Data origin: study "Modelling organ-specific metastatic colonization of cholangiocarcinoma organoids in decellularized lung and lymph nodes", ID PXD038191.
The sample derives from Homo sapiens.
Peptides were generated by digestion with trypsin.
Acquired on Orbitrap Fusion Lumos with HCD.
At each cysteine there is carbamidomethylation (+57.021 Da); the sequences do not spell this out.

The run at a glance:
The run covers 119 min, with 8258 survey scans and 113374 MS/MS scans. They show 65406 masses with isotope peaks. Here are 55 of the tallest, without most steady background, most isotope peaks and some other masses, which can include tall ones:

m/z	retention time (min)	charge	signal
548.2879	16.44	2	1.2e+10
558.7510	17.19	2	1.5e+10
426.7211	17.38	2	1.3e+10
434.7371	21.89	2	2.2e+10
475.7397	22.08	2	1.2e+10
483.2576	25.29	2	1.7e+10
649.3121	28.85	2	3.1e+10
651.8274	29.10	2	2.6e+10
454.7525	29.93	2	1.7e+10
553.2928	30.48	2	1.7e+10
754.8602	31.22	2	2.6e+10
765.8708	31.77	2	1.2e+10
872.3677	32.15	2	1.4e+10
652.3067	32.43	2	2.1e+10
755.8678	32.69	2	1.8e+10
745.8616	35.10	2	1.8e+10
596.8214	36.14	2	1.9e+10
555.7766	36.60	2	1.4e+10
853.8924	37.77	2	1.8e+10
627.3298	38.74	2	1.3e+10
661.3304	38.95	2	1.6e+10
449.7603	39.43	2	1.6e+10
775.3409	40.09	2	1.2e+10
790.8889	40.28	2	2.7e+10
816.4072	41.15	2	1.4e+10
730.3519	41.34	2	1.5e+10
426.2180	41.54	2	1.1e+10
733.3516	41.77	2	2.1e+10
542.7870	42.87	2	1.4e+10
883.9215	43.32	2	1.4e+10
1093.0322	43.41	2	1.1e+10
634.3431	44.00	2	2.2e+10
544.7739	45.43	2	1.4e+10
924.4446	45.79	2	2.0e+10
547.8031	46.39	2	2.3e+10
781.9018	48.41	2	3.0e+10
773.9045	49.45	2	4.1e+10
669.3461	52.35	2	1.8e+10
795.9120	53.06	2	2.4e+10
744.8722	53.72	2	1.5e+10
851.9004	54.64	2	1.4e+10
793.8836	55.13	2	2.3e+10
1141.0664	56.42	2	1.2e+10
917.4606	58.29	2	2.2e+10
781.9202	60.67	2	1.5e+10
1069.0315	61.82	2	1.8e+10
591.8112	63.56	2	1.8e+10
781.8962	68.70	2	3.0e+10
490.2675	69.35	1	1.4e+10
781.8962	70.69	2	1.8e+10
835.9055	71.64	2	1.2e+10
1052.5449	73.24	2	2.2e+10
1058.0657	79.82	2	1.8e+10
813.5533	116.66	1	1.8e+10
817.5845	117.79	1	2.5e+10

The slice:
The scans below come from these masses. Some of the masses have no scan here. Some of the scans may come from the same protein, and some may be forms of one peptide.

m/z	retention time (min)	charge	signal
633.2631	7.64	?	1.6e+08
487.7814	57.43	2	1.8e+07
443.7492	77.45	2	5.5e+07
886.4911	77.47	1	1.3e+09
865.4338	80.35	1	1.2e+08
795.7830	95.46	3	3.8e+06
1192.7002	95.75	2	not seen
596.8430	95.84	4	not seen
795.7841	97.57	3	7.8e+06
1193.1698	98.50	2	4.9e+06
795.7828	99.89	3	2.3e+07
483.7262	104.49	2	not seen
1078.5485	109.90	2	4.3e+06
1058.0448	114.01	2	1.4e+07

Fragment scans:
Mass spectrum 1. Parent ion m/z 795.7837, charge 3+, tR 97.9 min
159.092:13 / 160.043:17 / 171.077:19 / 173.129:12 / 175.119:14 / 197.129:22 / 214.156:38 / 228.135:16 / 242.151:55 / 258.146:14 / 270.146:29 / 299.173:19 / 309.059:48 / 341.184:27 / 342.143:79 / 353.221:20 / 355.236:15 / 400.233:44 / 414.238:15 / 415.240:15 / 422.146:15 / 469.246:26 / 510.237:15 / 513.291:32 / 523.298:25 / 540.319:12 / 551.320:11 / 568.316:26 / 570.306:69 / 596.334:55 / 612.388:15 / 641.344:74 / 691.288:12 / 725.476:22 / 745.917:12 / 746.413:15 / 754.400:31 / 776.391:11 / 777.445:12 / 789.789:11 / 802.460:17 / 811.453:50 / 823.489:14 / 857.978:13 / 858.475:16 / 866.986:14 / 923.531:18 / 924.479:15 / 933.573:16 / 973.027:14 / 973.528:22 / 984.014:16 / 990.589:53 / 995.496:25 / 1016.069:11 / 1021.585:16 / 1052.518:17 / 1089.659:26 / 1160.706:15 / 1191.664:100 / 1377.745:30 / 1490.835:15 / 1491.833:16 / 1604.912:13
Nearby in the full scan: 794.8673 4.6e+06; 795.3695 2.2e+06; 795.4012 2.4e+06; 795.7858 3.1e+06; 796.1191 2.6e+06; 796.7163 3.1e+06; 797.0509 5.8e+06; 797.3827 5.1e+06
Peak identities:
175.119: y1
400.233: y4
612.388: y6
725.476: y7
933.573: y9
990.589: y10
1089.659: y11
1160.706: y12
1490.835: y15
745.917: y15++
802.460: y16++
866.986: y17++
923.531: y18++
1016.069: y20++
242.151: b2
355.236: b3
540.319: b5
857.978: y17-H2O++
858.475: y17-NH3++
523.298: b5-NH3
1377.745: b13-H2O
214.156: a2
789.789: precursor-H2O+++
228.135: int(AVG)
299.173: int(INA)
746.413: y15++ isotope
1491.833: y15 isotope
ID: QLINALQ[Deamidated]IN[Deamidated]NTAVGHALVLPAGR
Reliability: 0.55
Competing matches: QLINALQ[Deamidated]INN[Deamidated]TAVGHALVLPAGR (confidence 0.40)
Protein: Collagen alpha-3(VI) chain (COL6A3, P12111)

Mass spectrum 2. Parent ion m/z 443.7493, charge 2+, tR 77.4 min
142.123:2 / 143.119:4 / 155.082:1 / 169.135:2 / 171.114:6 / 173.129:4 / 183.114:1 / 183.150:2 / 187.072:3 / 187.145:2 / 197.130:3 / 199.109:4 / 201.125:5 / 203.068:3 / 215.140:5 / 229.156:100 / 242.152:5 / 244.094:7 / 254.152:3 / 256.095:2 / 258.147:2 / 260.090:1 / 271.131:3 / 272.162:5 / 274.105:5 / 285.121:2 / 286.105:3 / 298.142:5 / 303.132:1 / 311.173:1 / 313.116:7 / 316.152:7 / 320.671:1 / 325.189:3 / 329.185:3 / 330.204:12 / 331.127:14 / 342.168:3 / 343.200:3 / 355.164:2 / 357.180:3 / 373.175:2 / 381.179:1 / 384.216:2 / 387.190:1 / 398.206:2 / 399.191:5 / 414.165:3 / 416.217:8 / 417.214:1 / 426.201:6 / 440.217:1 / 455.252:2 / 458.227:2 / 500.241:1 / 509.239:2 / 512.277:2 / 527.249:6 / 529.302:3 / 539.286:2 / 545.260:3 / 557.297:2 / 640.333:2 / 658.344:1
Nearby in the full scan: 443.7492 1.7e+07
Peak identities:
229.156: y2
330.204: y3
201.125: b2
316.152: b3
387.190: b4
557.297: b6
658.344: b7
183.114: b2-H2O
298.142: b3-H2O
426.201: b5-H2O
539.286: b6-H2O
640.333: b7-H2O
173.129: a2
529.302: a6
143.119: int(GI-CO)
171.114: int(GI)
187.072: int(DA)
187.145: int(IT-CO)
197.130: int(IT-H2O)
199.109: int(TP)
203.068: int(SD)
215.140: int(IT)
242.152: int(AGI)
244.094: int(DAG)
254.152: int(GIT-H2O)
256.095: int(SDA-H2O)
272.162: int(GIT)
274.105: int(SDA)
331.127: int(SDAG)
343.200: int(AGIT)
357.180: int(DAGI)
ID: LSDAGITPL
Reliability: 0.98
Protein: Collagen alpha-3(VI) chain (COL6A3, P12111)

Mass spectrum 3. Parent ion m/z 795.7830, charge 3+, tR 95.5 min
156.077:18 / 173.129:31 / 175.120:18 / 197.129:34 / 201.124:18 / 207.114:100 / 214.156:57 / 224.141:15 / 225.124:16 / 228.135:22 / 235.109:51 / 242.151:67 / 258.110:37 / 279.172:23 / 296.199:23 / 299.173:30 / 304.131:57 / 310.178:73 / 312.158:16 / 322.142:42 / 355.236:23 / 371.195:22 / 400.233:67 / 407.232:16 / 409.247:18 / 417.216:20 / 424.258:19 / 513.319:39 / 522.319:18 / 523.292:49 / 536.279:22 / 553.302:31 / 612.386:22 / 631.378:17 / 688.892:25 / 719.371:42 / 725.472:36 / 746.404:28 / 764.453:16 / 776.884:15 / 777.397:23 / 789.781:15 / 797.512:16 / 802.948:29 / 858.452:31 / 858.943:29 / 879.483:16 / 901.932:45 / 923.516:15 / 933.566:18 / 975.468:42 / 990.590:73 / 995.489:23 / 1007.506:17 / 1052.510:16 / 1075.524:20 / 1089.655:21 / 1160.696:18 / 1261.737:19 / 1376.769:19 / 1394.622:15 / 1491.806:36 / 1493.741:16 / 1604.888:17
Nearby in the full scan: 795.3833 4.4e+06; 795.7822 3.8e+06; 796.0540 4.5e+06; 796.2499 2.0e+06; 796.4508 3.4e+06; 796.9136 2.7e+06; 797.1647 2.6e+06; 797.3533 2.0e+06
Peak identities:
175.120: y1
400.233: y4
513.319: y5
612.386: y6
725.472: y7
933.566: y9
990.590: y10
1089.655: y11
1160.696: y12
1261.737: y13
631.378: y13++
1376.769: y14
688.892: y14++
1491.806: y15
746.404: y15++
1604.888: y16
802.948: y16++
923.516: y18++
242.151: b2
355.236: b3
858.452: y17-NH3++
224.141: b2-H2O
225.124: b2-NH3
523.292: b5-NH3
214.156: a2
789.781: precursor-H2O+++
228.135: int(IN)
299.173: int(INA)
ID: QLINALQIN[Deamidated]N[Deamidated]TAVGHALVLPAGR
Reliability: 0.98
Protein: Collagen alpha-3(VI) chain (COL6A3, P12111)

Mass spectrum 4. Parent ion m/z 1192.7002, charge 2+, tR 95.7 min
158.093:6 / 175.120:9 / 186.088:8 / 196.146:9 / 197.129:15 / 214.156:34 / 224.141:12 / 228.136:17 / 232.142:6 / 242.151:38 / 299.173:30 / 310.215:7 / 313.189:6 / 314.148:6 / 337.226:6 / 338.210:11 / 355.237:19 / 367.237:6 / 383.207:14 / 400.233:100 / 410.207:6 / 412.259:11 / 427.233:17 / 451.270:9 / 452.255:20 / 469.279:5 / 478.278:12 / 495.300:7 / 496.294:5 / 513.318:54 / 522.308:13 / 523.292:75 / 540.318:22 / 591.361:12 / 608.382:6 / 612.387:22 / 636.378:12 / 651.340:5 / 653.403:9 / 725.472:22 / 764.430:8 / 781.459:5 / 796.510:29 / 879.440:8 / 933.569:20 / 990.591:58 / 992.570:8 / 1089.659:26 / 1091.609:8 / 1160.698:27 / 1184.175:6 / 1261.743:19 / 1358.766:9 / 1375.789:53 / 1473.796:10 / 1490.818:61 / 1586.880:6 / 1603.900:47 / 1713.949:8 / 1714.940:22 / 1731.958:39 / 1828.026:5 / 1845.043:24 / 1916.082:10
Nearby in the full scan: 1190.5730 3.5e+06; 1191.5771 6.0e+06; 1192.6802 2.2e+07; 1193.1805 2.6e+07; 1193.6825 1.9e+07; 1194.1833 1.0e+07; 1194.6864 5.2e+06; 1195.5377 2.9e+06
Against scan 3, this peptide measures about 0.94 Da lighter. The peaks in common include that scan's y5, y6, y7, y9, y10, y11, y12 and y13.
Peak identities:
175.120: y1
232.142: y2
400.233: y4
513.318: y5
612.387: y6
725.472: y7
796.510: y8
933.569: y9
990.591: y10
1089.659: y11
1160.698: y12
1261.743: y13
1375.789: y14
1490.818: y15
1603.900: y16
1731.958: y17
1845.043: y18
1916.082: y19
242.151: b2
355.237: b3
469.279: b4
540.318: b5
653.403: b6
781.459: b7
158.093: y1-NH3
383.207: y4-NH3
496.294: y5-NH3
1358.766: y14-NH3
1473.796: y15-NH3
1586.880: y16-NH3
1713.949: y17-H2O
1714.940: y17-NH3
1828.026: y18-NH3
224.141: b2-H2O
337.226: b3-H2O
338.210: b3-NH3
451.270: b4-H2O
452.255: b4-NH3
522.308: b5-H2O
523.292: b5-NH3
636.378: b6-NH3
764.430: b7-NH3
214.156: a2
1184.175: precursor-NH3++
186.088: int(NA)
228.136: int(IN)
299.173: int(INA)
310.215: int(VLP)
313.189: int(ALQ)
412.259: int(LINA)
427.233: int(NALQ)
ID: QLINALQIN[Deamidated]NTAVGHALVLPAGR
Reliability: 0.90
Protein: Collagen alpha-3(VI) chain (COL6A3, P12111)

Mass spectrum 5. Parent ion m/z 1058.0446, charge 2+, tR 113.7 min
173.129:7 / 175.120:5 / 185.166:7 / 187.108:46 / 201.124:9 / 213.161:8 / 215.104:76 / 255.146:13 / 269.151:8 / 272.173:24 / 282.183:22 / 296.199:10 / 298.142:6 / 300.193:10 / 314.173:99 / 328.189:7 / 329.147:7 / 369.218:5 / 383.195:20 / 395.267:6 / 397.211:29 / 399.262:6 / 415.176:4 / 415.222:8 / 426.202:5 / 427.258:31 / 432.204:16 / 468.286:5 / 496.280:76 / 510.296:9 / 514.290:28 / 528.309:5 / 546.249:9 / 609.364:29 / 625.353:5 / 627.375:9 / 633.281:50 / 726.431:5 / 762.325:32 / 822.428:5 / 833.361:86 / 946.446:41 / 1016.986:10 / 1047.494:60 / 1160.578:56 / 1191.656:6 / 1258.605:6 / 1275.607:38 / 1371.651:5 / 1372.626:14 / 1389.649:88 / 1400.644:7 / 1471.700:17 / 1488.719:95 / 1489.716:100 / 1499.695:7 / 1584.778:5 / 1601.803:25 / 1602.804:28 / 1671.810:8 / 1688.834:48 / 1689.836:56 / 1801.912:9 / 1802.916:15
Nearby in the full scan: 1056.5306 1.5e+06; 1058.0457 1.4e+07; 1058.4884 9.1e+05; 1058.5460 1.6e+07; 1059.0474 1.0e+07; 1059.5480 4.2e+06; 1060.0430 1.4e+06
Peak identities:
175.120: y1
272.173: y2
432.204: y3
546.249: y4
633.281: y5
762.325: y6
833.361: y7
946.446: y8
1047.494: y9
1160.578: y10
1275.607: y11
1389.649: y12
1488.719: y13
1601.803: y14
1688.834: y15
1801.912: y16
215.104: b2
314.173: b3
427.258: b4
514.290: b5
627.375: b6
255.146: y2-NH3
415.176: y3-NH3
1371.651: y12-H2O
1372.626: y12-NH3
1471.700: y13-NH3
1584.778: y14-NH3
1671.810: y15-NH3
496.280: b5-H2O
609.364: b6-H2O
187.108: a2
399.262: a4
173.129: int(LS-CO)
185.166: int(VL-CO)
201.124: int(LS)
213.161: int(VL)
282.183: int(VLS-H2O)
300.193: int(VLS)
329.147: int(VND)
415.222: int(TIAE)
1489.716: y13 isotope
1602.804: y14 isotope
1689.836: y15 isotope
1802.916: y16 isotope
ID: DVVLSIVNDLTIAESNCPR
Reliability: 0.99
Protein: Collagen alpha-3(VI) chain (COL6A3, P12111)

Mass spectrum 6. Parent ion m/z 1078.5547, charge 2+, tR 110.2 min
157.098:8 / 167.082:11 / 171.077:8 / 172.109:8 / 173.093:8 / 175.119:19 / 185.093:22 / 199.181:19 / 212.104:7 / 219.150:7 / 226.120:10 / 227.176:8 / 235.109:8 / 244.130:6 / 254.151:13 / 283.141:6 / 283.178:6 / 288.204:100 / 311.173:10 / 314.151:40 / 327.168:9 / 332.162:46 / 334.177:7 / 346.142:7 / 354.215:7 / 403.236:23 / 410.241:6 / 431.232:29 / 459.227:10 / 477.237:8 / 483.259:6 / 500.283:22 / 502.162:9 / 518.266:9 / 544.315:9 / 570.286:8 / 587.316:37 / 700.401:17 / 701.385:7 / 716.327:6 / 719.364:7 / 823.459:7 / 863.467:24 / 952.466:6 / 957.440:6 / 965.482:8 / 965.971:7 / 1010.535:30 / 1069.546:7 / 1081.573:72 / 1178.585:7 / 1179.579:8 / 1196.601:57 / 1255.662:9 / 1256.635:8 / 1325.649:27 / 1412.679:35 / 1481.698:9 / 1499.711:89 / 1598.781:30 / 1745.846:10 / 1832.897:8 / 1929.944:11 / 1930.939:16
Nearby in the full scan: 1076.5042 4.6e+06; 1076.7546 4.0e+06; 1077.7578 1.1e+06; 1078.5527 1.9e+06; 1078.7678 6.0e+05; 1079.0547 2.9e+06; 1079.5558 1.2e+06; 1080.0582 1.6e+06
Peak identities:
175.119: y1
288.204: y2
403.236: y3
500.283: y4
587.316: y5
700.401: y6
863.467: y7
1010.535: y8
1081.573: y9
1196.601: y10
1325.649: y11
1412.679: y12
1499.711: y13
1598.781: y14
1745.846: y15
1832.897: y16
1929.944: y17
965.482: y17++
227.176: b2
483.259: y4-NH3
570.286: y5-NH3
1178.585: y10-H2O
1179.579: y10-NH3
1481.698: y13-H2O
199.181: a2
1069.546: precursor-H2O++
157.098: int(PS-CO)
167.082: int(PS-H2O)
185.093: int(PS)
235.109: int(SF)
314.151: int(PSF-H2O)
332.162: int(PSF)
334.177: int(SFV)
431.232: int(PSFV)
518.266: int(PSFVS)
1930.939: y17 isotope
ID: LLPSFVSSEN[Deamidated]AFYLSPDIR
Reliability: 0.99
Protein: Collagen alpha-3(VI) chain (COL6A3, P12111)

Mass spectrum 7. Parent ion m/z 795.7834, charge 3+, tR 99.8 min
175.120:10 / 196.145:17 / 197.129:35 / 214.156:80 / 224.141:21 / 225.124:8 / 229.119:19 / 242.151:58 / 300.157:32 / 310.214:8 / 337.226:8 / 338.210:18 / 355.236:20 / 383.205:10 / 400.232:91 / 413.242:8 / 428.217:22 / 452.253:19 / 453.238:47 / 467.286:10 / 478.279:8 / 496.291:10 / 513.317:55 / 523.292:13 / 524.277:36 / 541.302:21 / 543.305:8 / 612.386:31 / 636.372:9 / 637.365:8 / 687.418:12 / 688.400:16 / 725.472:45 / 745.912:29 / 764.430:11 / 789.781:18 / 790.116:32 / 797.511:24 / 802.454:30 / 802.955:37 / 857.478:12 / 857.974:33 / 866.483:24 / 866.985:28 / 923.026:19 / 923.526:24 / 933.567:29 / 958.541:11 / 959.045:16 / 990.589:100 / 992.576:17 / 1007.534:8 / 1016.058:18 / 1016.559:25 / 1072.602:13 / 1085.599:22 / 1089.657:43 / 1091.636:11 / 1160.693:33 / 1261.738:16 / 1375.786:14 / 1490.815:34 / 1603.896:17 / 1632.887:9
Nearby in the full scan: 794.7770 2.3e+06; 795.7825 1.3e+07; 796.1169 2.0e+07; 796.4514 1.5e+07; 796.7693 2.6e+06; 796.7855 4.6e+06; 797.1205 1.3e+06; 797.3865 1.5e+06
The same precursor as scan 3, but 4 min later. A modification may sit on another residue here, which would move the fragments between the two sites. Shared peaks include scan 3's y5, y6, y7, y9, y10, y11, y12 and y13.
Peak identities:
175.120: y1
400.232: y4
513.317: y5
612.386: y6
725.472: y7
933.567: y9
467.286: y9++
990.589: y10
1089.657: y11
1160.693: y12
1261.738: y13
1375.786: y14
688.400: y14++
1490.815: y15
745.912: y15++
1603.896: y16
802.454: y16++
866.483: y17++
923.026: y18++
958.541: y19++
1016.058: y20++
1072.602: y21++
242.151: b2
355.236: b3
541.302: b5
383.205: y4-NH3
496.291: y5-NH3
857.478: y17-H2O++
857.974: y17-NH3++
224.141: b2-H2O
225.124: b2-NH3
337.226: b3-H2O
338.210: b3-NH3
452.253: b4-H2O
453.238: b4-NH3
523.292: b5-H2O
524.277: b5-NH3
636.372: b6-H2O
637.365: b6-NH3
764.430: b7-H2O
214.156: a2
789.781: precursor-H2O+++
790.116: precursor-NH3+++
229.119: int(IN[Deamidated])
300.157: int(IN[Deamidated]A)
310.214: int(VLP)
413.242: int(LIN[Deamidated]A)
428.217: int(N[Deamidated]ALQ)
802.955: y16++ isotope
866.985: y17++ isotope
923.526: y18++ isotope
959.045: y19++ isotope
1016.559: y20++ isotope
ID: QLIN[Deamidated]ALQIN[Deamidated]NTAVGHALVLPAGR
Reliability: 0.98
Protein: Collagen alpha-3(VI) chain (COL6A3, P12111)

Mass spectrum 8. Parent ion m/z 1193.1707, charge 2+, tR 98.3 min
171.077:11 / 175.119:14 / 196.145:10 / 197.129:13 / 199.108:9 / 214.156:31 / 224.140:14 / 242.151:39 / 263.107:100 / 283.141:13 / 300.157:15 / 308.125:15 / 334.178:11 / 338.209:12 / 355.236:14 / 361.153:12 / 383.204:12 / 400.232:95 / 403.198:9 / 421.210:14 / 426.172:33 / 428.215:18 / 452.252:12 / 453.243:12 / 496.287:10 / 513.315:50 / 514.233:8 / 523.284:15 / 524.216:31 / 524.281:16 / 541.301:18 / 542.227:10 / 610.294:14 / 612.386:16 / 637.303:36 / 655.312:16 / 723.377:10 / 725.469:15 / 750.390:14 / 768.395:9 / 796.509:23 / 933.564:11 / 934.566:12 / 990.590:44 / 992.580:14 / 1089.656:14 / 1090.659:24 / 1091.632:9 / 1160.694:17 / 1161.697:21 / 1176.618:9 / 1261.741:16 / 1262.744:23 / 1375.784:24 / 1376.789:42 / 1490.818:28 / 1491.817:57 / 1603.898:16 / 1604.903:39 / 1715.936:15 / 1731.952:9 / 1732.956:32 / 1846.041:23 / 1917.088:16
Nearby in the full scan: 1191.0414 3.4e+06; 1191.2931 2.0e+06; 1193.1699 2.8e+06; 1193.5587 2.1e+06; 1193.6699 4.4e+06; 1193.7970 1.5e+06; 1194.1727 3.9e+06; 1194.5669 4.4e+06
The same neutral mass as scan 3, at another charge, but 3 min later. A modification may sit on another residue here, which would move the fragments between the two sites. The peaks in common include scan 3's y5, y6, y7, y9, y10, y11, y12 and y13.
Peak identities:
175.119: y1
400.232: y4
513.315: y5
612.386: y6
725.469: y7
796.509: y8
933.564: y9
990.590: y10
1089.656: y11
1160.694: y12
1261.741: y13
1375.784: y14
1490.818: y15
1603.898: y16
1731.952: y17
242.151: b2
355.236: b3
541.301: b5
383.204: y4-NH3
496.287: y5-NH3
224.140: b2-H2O
338.209: b3-NH3
452.252: b4-H2O
523.284: b5-H2O
214.156: a2
300.157: int(IN[Deamidated]A)
428.215: int(N[Deamidated]ALQ)
934.566: y9 isotope
1161.697: y12 isotope
1262.744: y13 isotope
ID: QLIN[Deamidated]ALQIN[Deamidated]NTAVGHALVLPAGR
Reliability: 0.80
Competing matches: QLIN[Deamidated]ALQINN[Deamidated]TAVGHALVLPAGR (confidence 0.15)
Protein: Collagen alpha-3(VI) chain (COL6A3, P12111)

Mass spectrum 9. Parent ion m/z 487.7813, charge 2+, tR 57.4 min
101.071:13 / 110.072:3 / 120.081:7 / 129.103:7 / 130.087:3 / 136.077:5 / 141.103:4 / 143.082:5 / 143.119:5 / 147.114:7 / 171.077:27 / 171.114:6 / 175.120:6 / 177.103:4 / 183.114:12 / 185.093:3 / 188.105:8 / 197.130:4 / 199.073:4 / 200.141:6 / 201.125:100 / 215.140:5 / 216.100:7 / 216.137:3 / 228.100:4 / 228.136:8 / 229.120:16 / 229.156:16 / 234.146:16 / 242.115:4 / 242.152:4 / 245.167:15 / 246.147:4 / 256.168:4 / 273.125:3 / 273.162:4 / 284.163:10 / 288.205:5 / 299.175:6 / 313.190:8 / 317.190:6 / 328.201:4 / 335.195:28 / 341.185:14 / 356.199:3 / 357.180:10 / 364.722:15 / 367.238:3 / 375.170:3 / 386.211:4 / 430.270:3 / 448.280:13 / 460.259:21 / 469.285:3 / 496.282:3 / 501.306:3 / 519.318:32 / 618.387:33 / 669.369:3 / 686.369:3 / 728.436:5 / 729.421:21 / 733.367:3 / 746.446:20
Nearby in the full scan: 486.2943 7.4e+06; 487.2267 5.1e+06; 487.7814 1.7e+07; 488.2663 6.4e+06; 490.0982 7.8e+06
Peak identities:
147.114: y1
234.146: y2
335.195: y3
448.280: y4
519.318: y5
618.387: y6
746.446: y7
430.270: y8++
229.120: b2
357.180: b3
129.103: y1-H2O
130.087: y1-NH3
216.137: y2-H2O
501.306: y5-H2O
728.436: y7-H2O
729.421: y7-NH3
364.722: y7-H2O++
201.125: a2
143.119: int(VA-CO)
171.114: int(VA)
197.130: int(LT-H2O)
200.141: int(QV-CO)
215.140: int(LT)
228.136: int(QV)
242.152: int(LQ)
299.175: int(QVA)
101.071: imm(Q)
ID: N[Deamidated]LQVALTSK
Reliability: 0.98
Protein: Collagen alpha-3(VI) chain (COL6A3, P12111)

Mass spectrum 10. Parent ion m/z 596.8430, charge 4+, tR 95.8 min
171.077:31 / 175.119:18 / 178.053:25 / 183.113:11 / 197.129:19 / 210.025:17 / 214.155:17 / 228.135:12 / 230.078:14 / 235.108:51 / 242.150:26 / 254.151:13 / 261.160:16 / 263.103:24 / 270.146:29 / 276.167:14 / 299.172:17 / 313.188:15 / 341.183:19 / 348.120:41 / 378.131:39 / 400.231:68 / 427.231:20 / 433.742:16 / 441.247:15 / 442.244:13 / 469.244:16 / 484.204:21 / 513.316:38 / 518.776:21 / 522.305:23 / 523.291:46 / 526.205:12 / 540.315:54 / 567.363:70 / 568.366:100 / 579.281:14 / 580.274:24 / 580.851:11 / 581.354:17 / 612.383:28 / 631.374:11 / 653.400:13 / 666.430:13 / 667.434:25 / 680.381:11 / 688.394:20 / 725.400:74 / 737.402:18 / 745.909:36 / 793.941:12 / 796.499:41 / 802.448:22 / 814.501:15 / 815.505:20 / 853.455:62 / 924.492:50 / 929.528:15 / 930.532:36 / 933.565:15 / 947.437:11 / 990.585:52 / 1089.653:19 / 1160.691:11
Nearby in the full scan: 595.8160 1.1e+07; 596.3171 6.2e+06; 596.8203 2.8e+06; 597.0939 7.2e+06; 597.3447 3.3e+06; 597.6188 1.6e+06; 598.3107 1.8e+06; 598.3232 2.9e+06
The same neutral mass as scan 4, at another charge and at about the same time. Recurring here: that scan's y4, y5, y6, y8, y9, y10, y11 and y12.
Peak identities:
175.119: y1
400.231: y4
513.316: y5
612.383: y6
796.499: y8
933.565: y9
990.585: y10
1089.653: y11
1160.691: y12
580.851: y12++
631.374: y13++
688.394: y14++
745.909: y15++
802.448: y16++
242.150: b2
540.315: b5
653.400: b6
737.402: y15-NH3++
793.941: y16-NH3++
522.305: b5-H2O
523.291: b5-NH3
214.155: a2
228.135: int(AVG)
299.172: int(INA)
313.188: int(ALQ)
427.231: int(NALQ)
ID: QLINALQIN[Deamidated]NTAVGHALVLPAGR
Reliability: 0.90
Competing matches: QLINALQINN[Deamidated]TAVGHALVLPAGR (confidence 0.05)
Protein: Collagen alpha-3(VI) chain (COL6A3, P12111)

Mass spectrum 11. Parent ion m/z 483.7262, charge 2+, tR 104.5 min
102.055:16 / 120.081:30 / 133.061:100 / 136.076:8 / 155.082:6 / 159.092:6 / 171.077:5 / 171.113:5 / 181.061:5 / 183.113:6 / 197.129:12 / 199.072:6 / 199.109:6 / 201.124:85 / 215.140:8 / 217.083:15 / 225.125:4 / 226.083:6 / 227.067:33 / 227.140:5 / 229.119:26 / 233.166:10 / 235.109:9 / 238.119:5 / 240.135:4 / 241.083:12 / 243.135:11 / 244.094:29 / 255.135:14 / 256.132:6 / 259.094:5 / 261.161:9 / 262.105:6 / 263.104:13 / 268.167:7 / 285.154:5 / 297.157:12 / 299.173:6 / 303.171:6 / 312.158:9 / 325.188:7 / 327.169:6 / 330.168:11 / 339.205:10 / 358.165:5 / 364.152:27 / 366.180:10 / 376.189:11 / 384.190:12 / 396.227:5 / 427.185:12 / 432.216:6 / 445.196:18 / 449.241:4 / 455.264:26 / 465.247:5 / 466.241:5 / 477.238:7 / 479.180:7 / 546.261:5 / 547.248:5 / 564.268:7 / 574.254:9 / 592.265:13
Peak identities:
133.061: y1
262.105: y2
229.119: b2
330.168: b3
445.196: b4
592.265: b5
244.094: y2-H2O
358.165: y3-NH3
312.158: b3-H2O
427.185: b4-H2O
574.254: b5-H2O
201.124: a2
564.268: a5
197.129: int(LT-H2O)
199.072: int(TD-H2O)
215.140: int(LT)
217.083: int(TD)
225.125: int(LE-H2O)
233.166: int(FL-CO)
235.109: int(DF-CO)
243.135: int(LE)
261.161: int(FL)
263.104: int(DF)
364.152: int(TDF)
376.189: int(DFL)
477.238: int(LTDF)
102.055: imm(E)
120.081: imm(F)
ID: DLTDFLEN
Reliability: 0.99
Protein: Collagen alpha-3(VI) chain (COL6A3, P12111)

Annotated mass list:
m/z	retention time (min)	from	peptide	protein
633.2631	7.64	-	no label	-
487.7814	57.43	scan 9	N[Deamidated]LQVALTSK	COL6A3
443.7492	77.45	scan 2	LSDAGITPL	COL6A3
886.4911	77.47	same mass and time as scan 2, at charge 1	LSDAGITPL	COL6A3
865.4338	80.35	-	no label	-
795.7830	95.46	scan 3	QLINALQIN[Deamidated]N[Deamidated]TAVGHALVLPAGR	COL6A3
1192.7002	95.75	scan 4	QLINALQIN[Deamidated]NTAVGHALVLPAGR	COL6A3
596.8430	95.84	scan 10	QLINALQIN[Deamidated]NTAVGHALVLPAGR (site uncertain)	COL6A3
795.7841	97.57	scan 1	QLINALQ[Deamidated]IN[Deamidated]NTAVGHALVLPAGR (site uncertain)	COL6A3
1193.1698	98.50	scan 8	QLIN[Deamidated]ALQIN[Deamidated]NTAVGHALVLPAGR (site uncertain)	COL6A3
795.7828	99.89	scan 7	QLIN[Deamidated]ALQIN[Deamidated]NTAVGHALVLPAGR	COL6A3
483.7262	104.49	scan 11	DLTDFLEN	COL6A3
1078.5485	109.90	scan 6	LLPSFVSSEN[Deamidated]AFYLSPDIR	COL6A3
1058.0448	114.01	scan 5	DVVLSIVNDLTIAESNCPR	COL6A3

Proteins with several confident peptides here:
- Scans 1, 2, 3, 4, 5, 6, 7, 8, 9, 10 and 11: 6 peptides of Collagen alpha-3(VI) chain (COL6A3, P12111). These scans cover residues 2423-2441, 2475-2483, 2533-2541, 2550-2580 and 2815-2833 of its 3177 residues.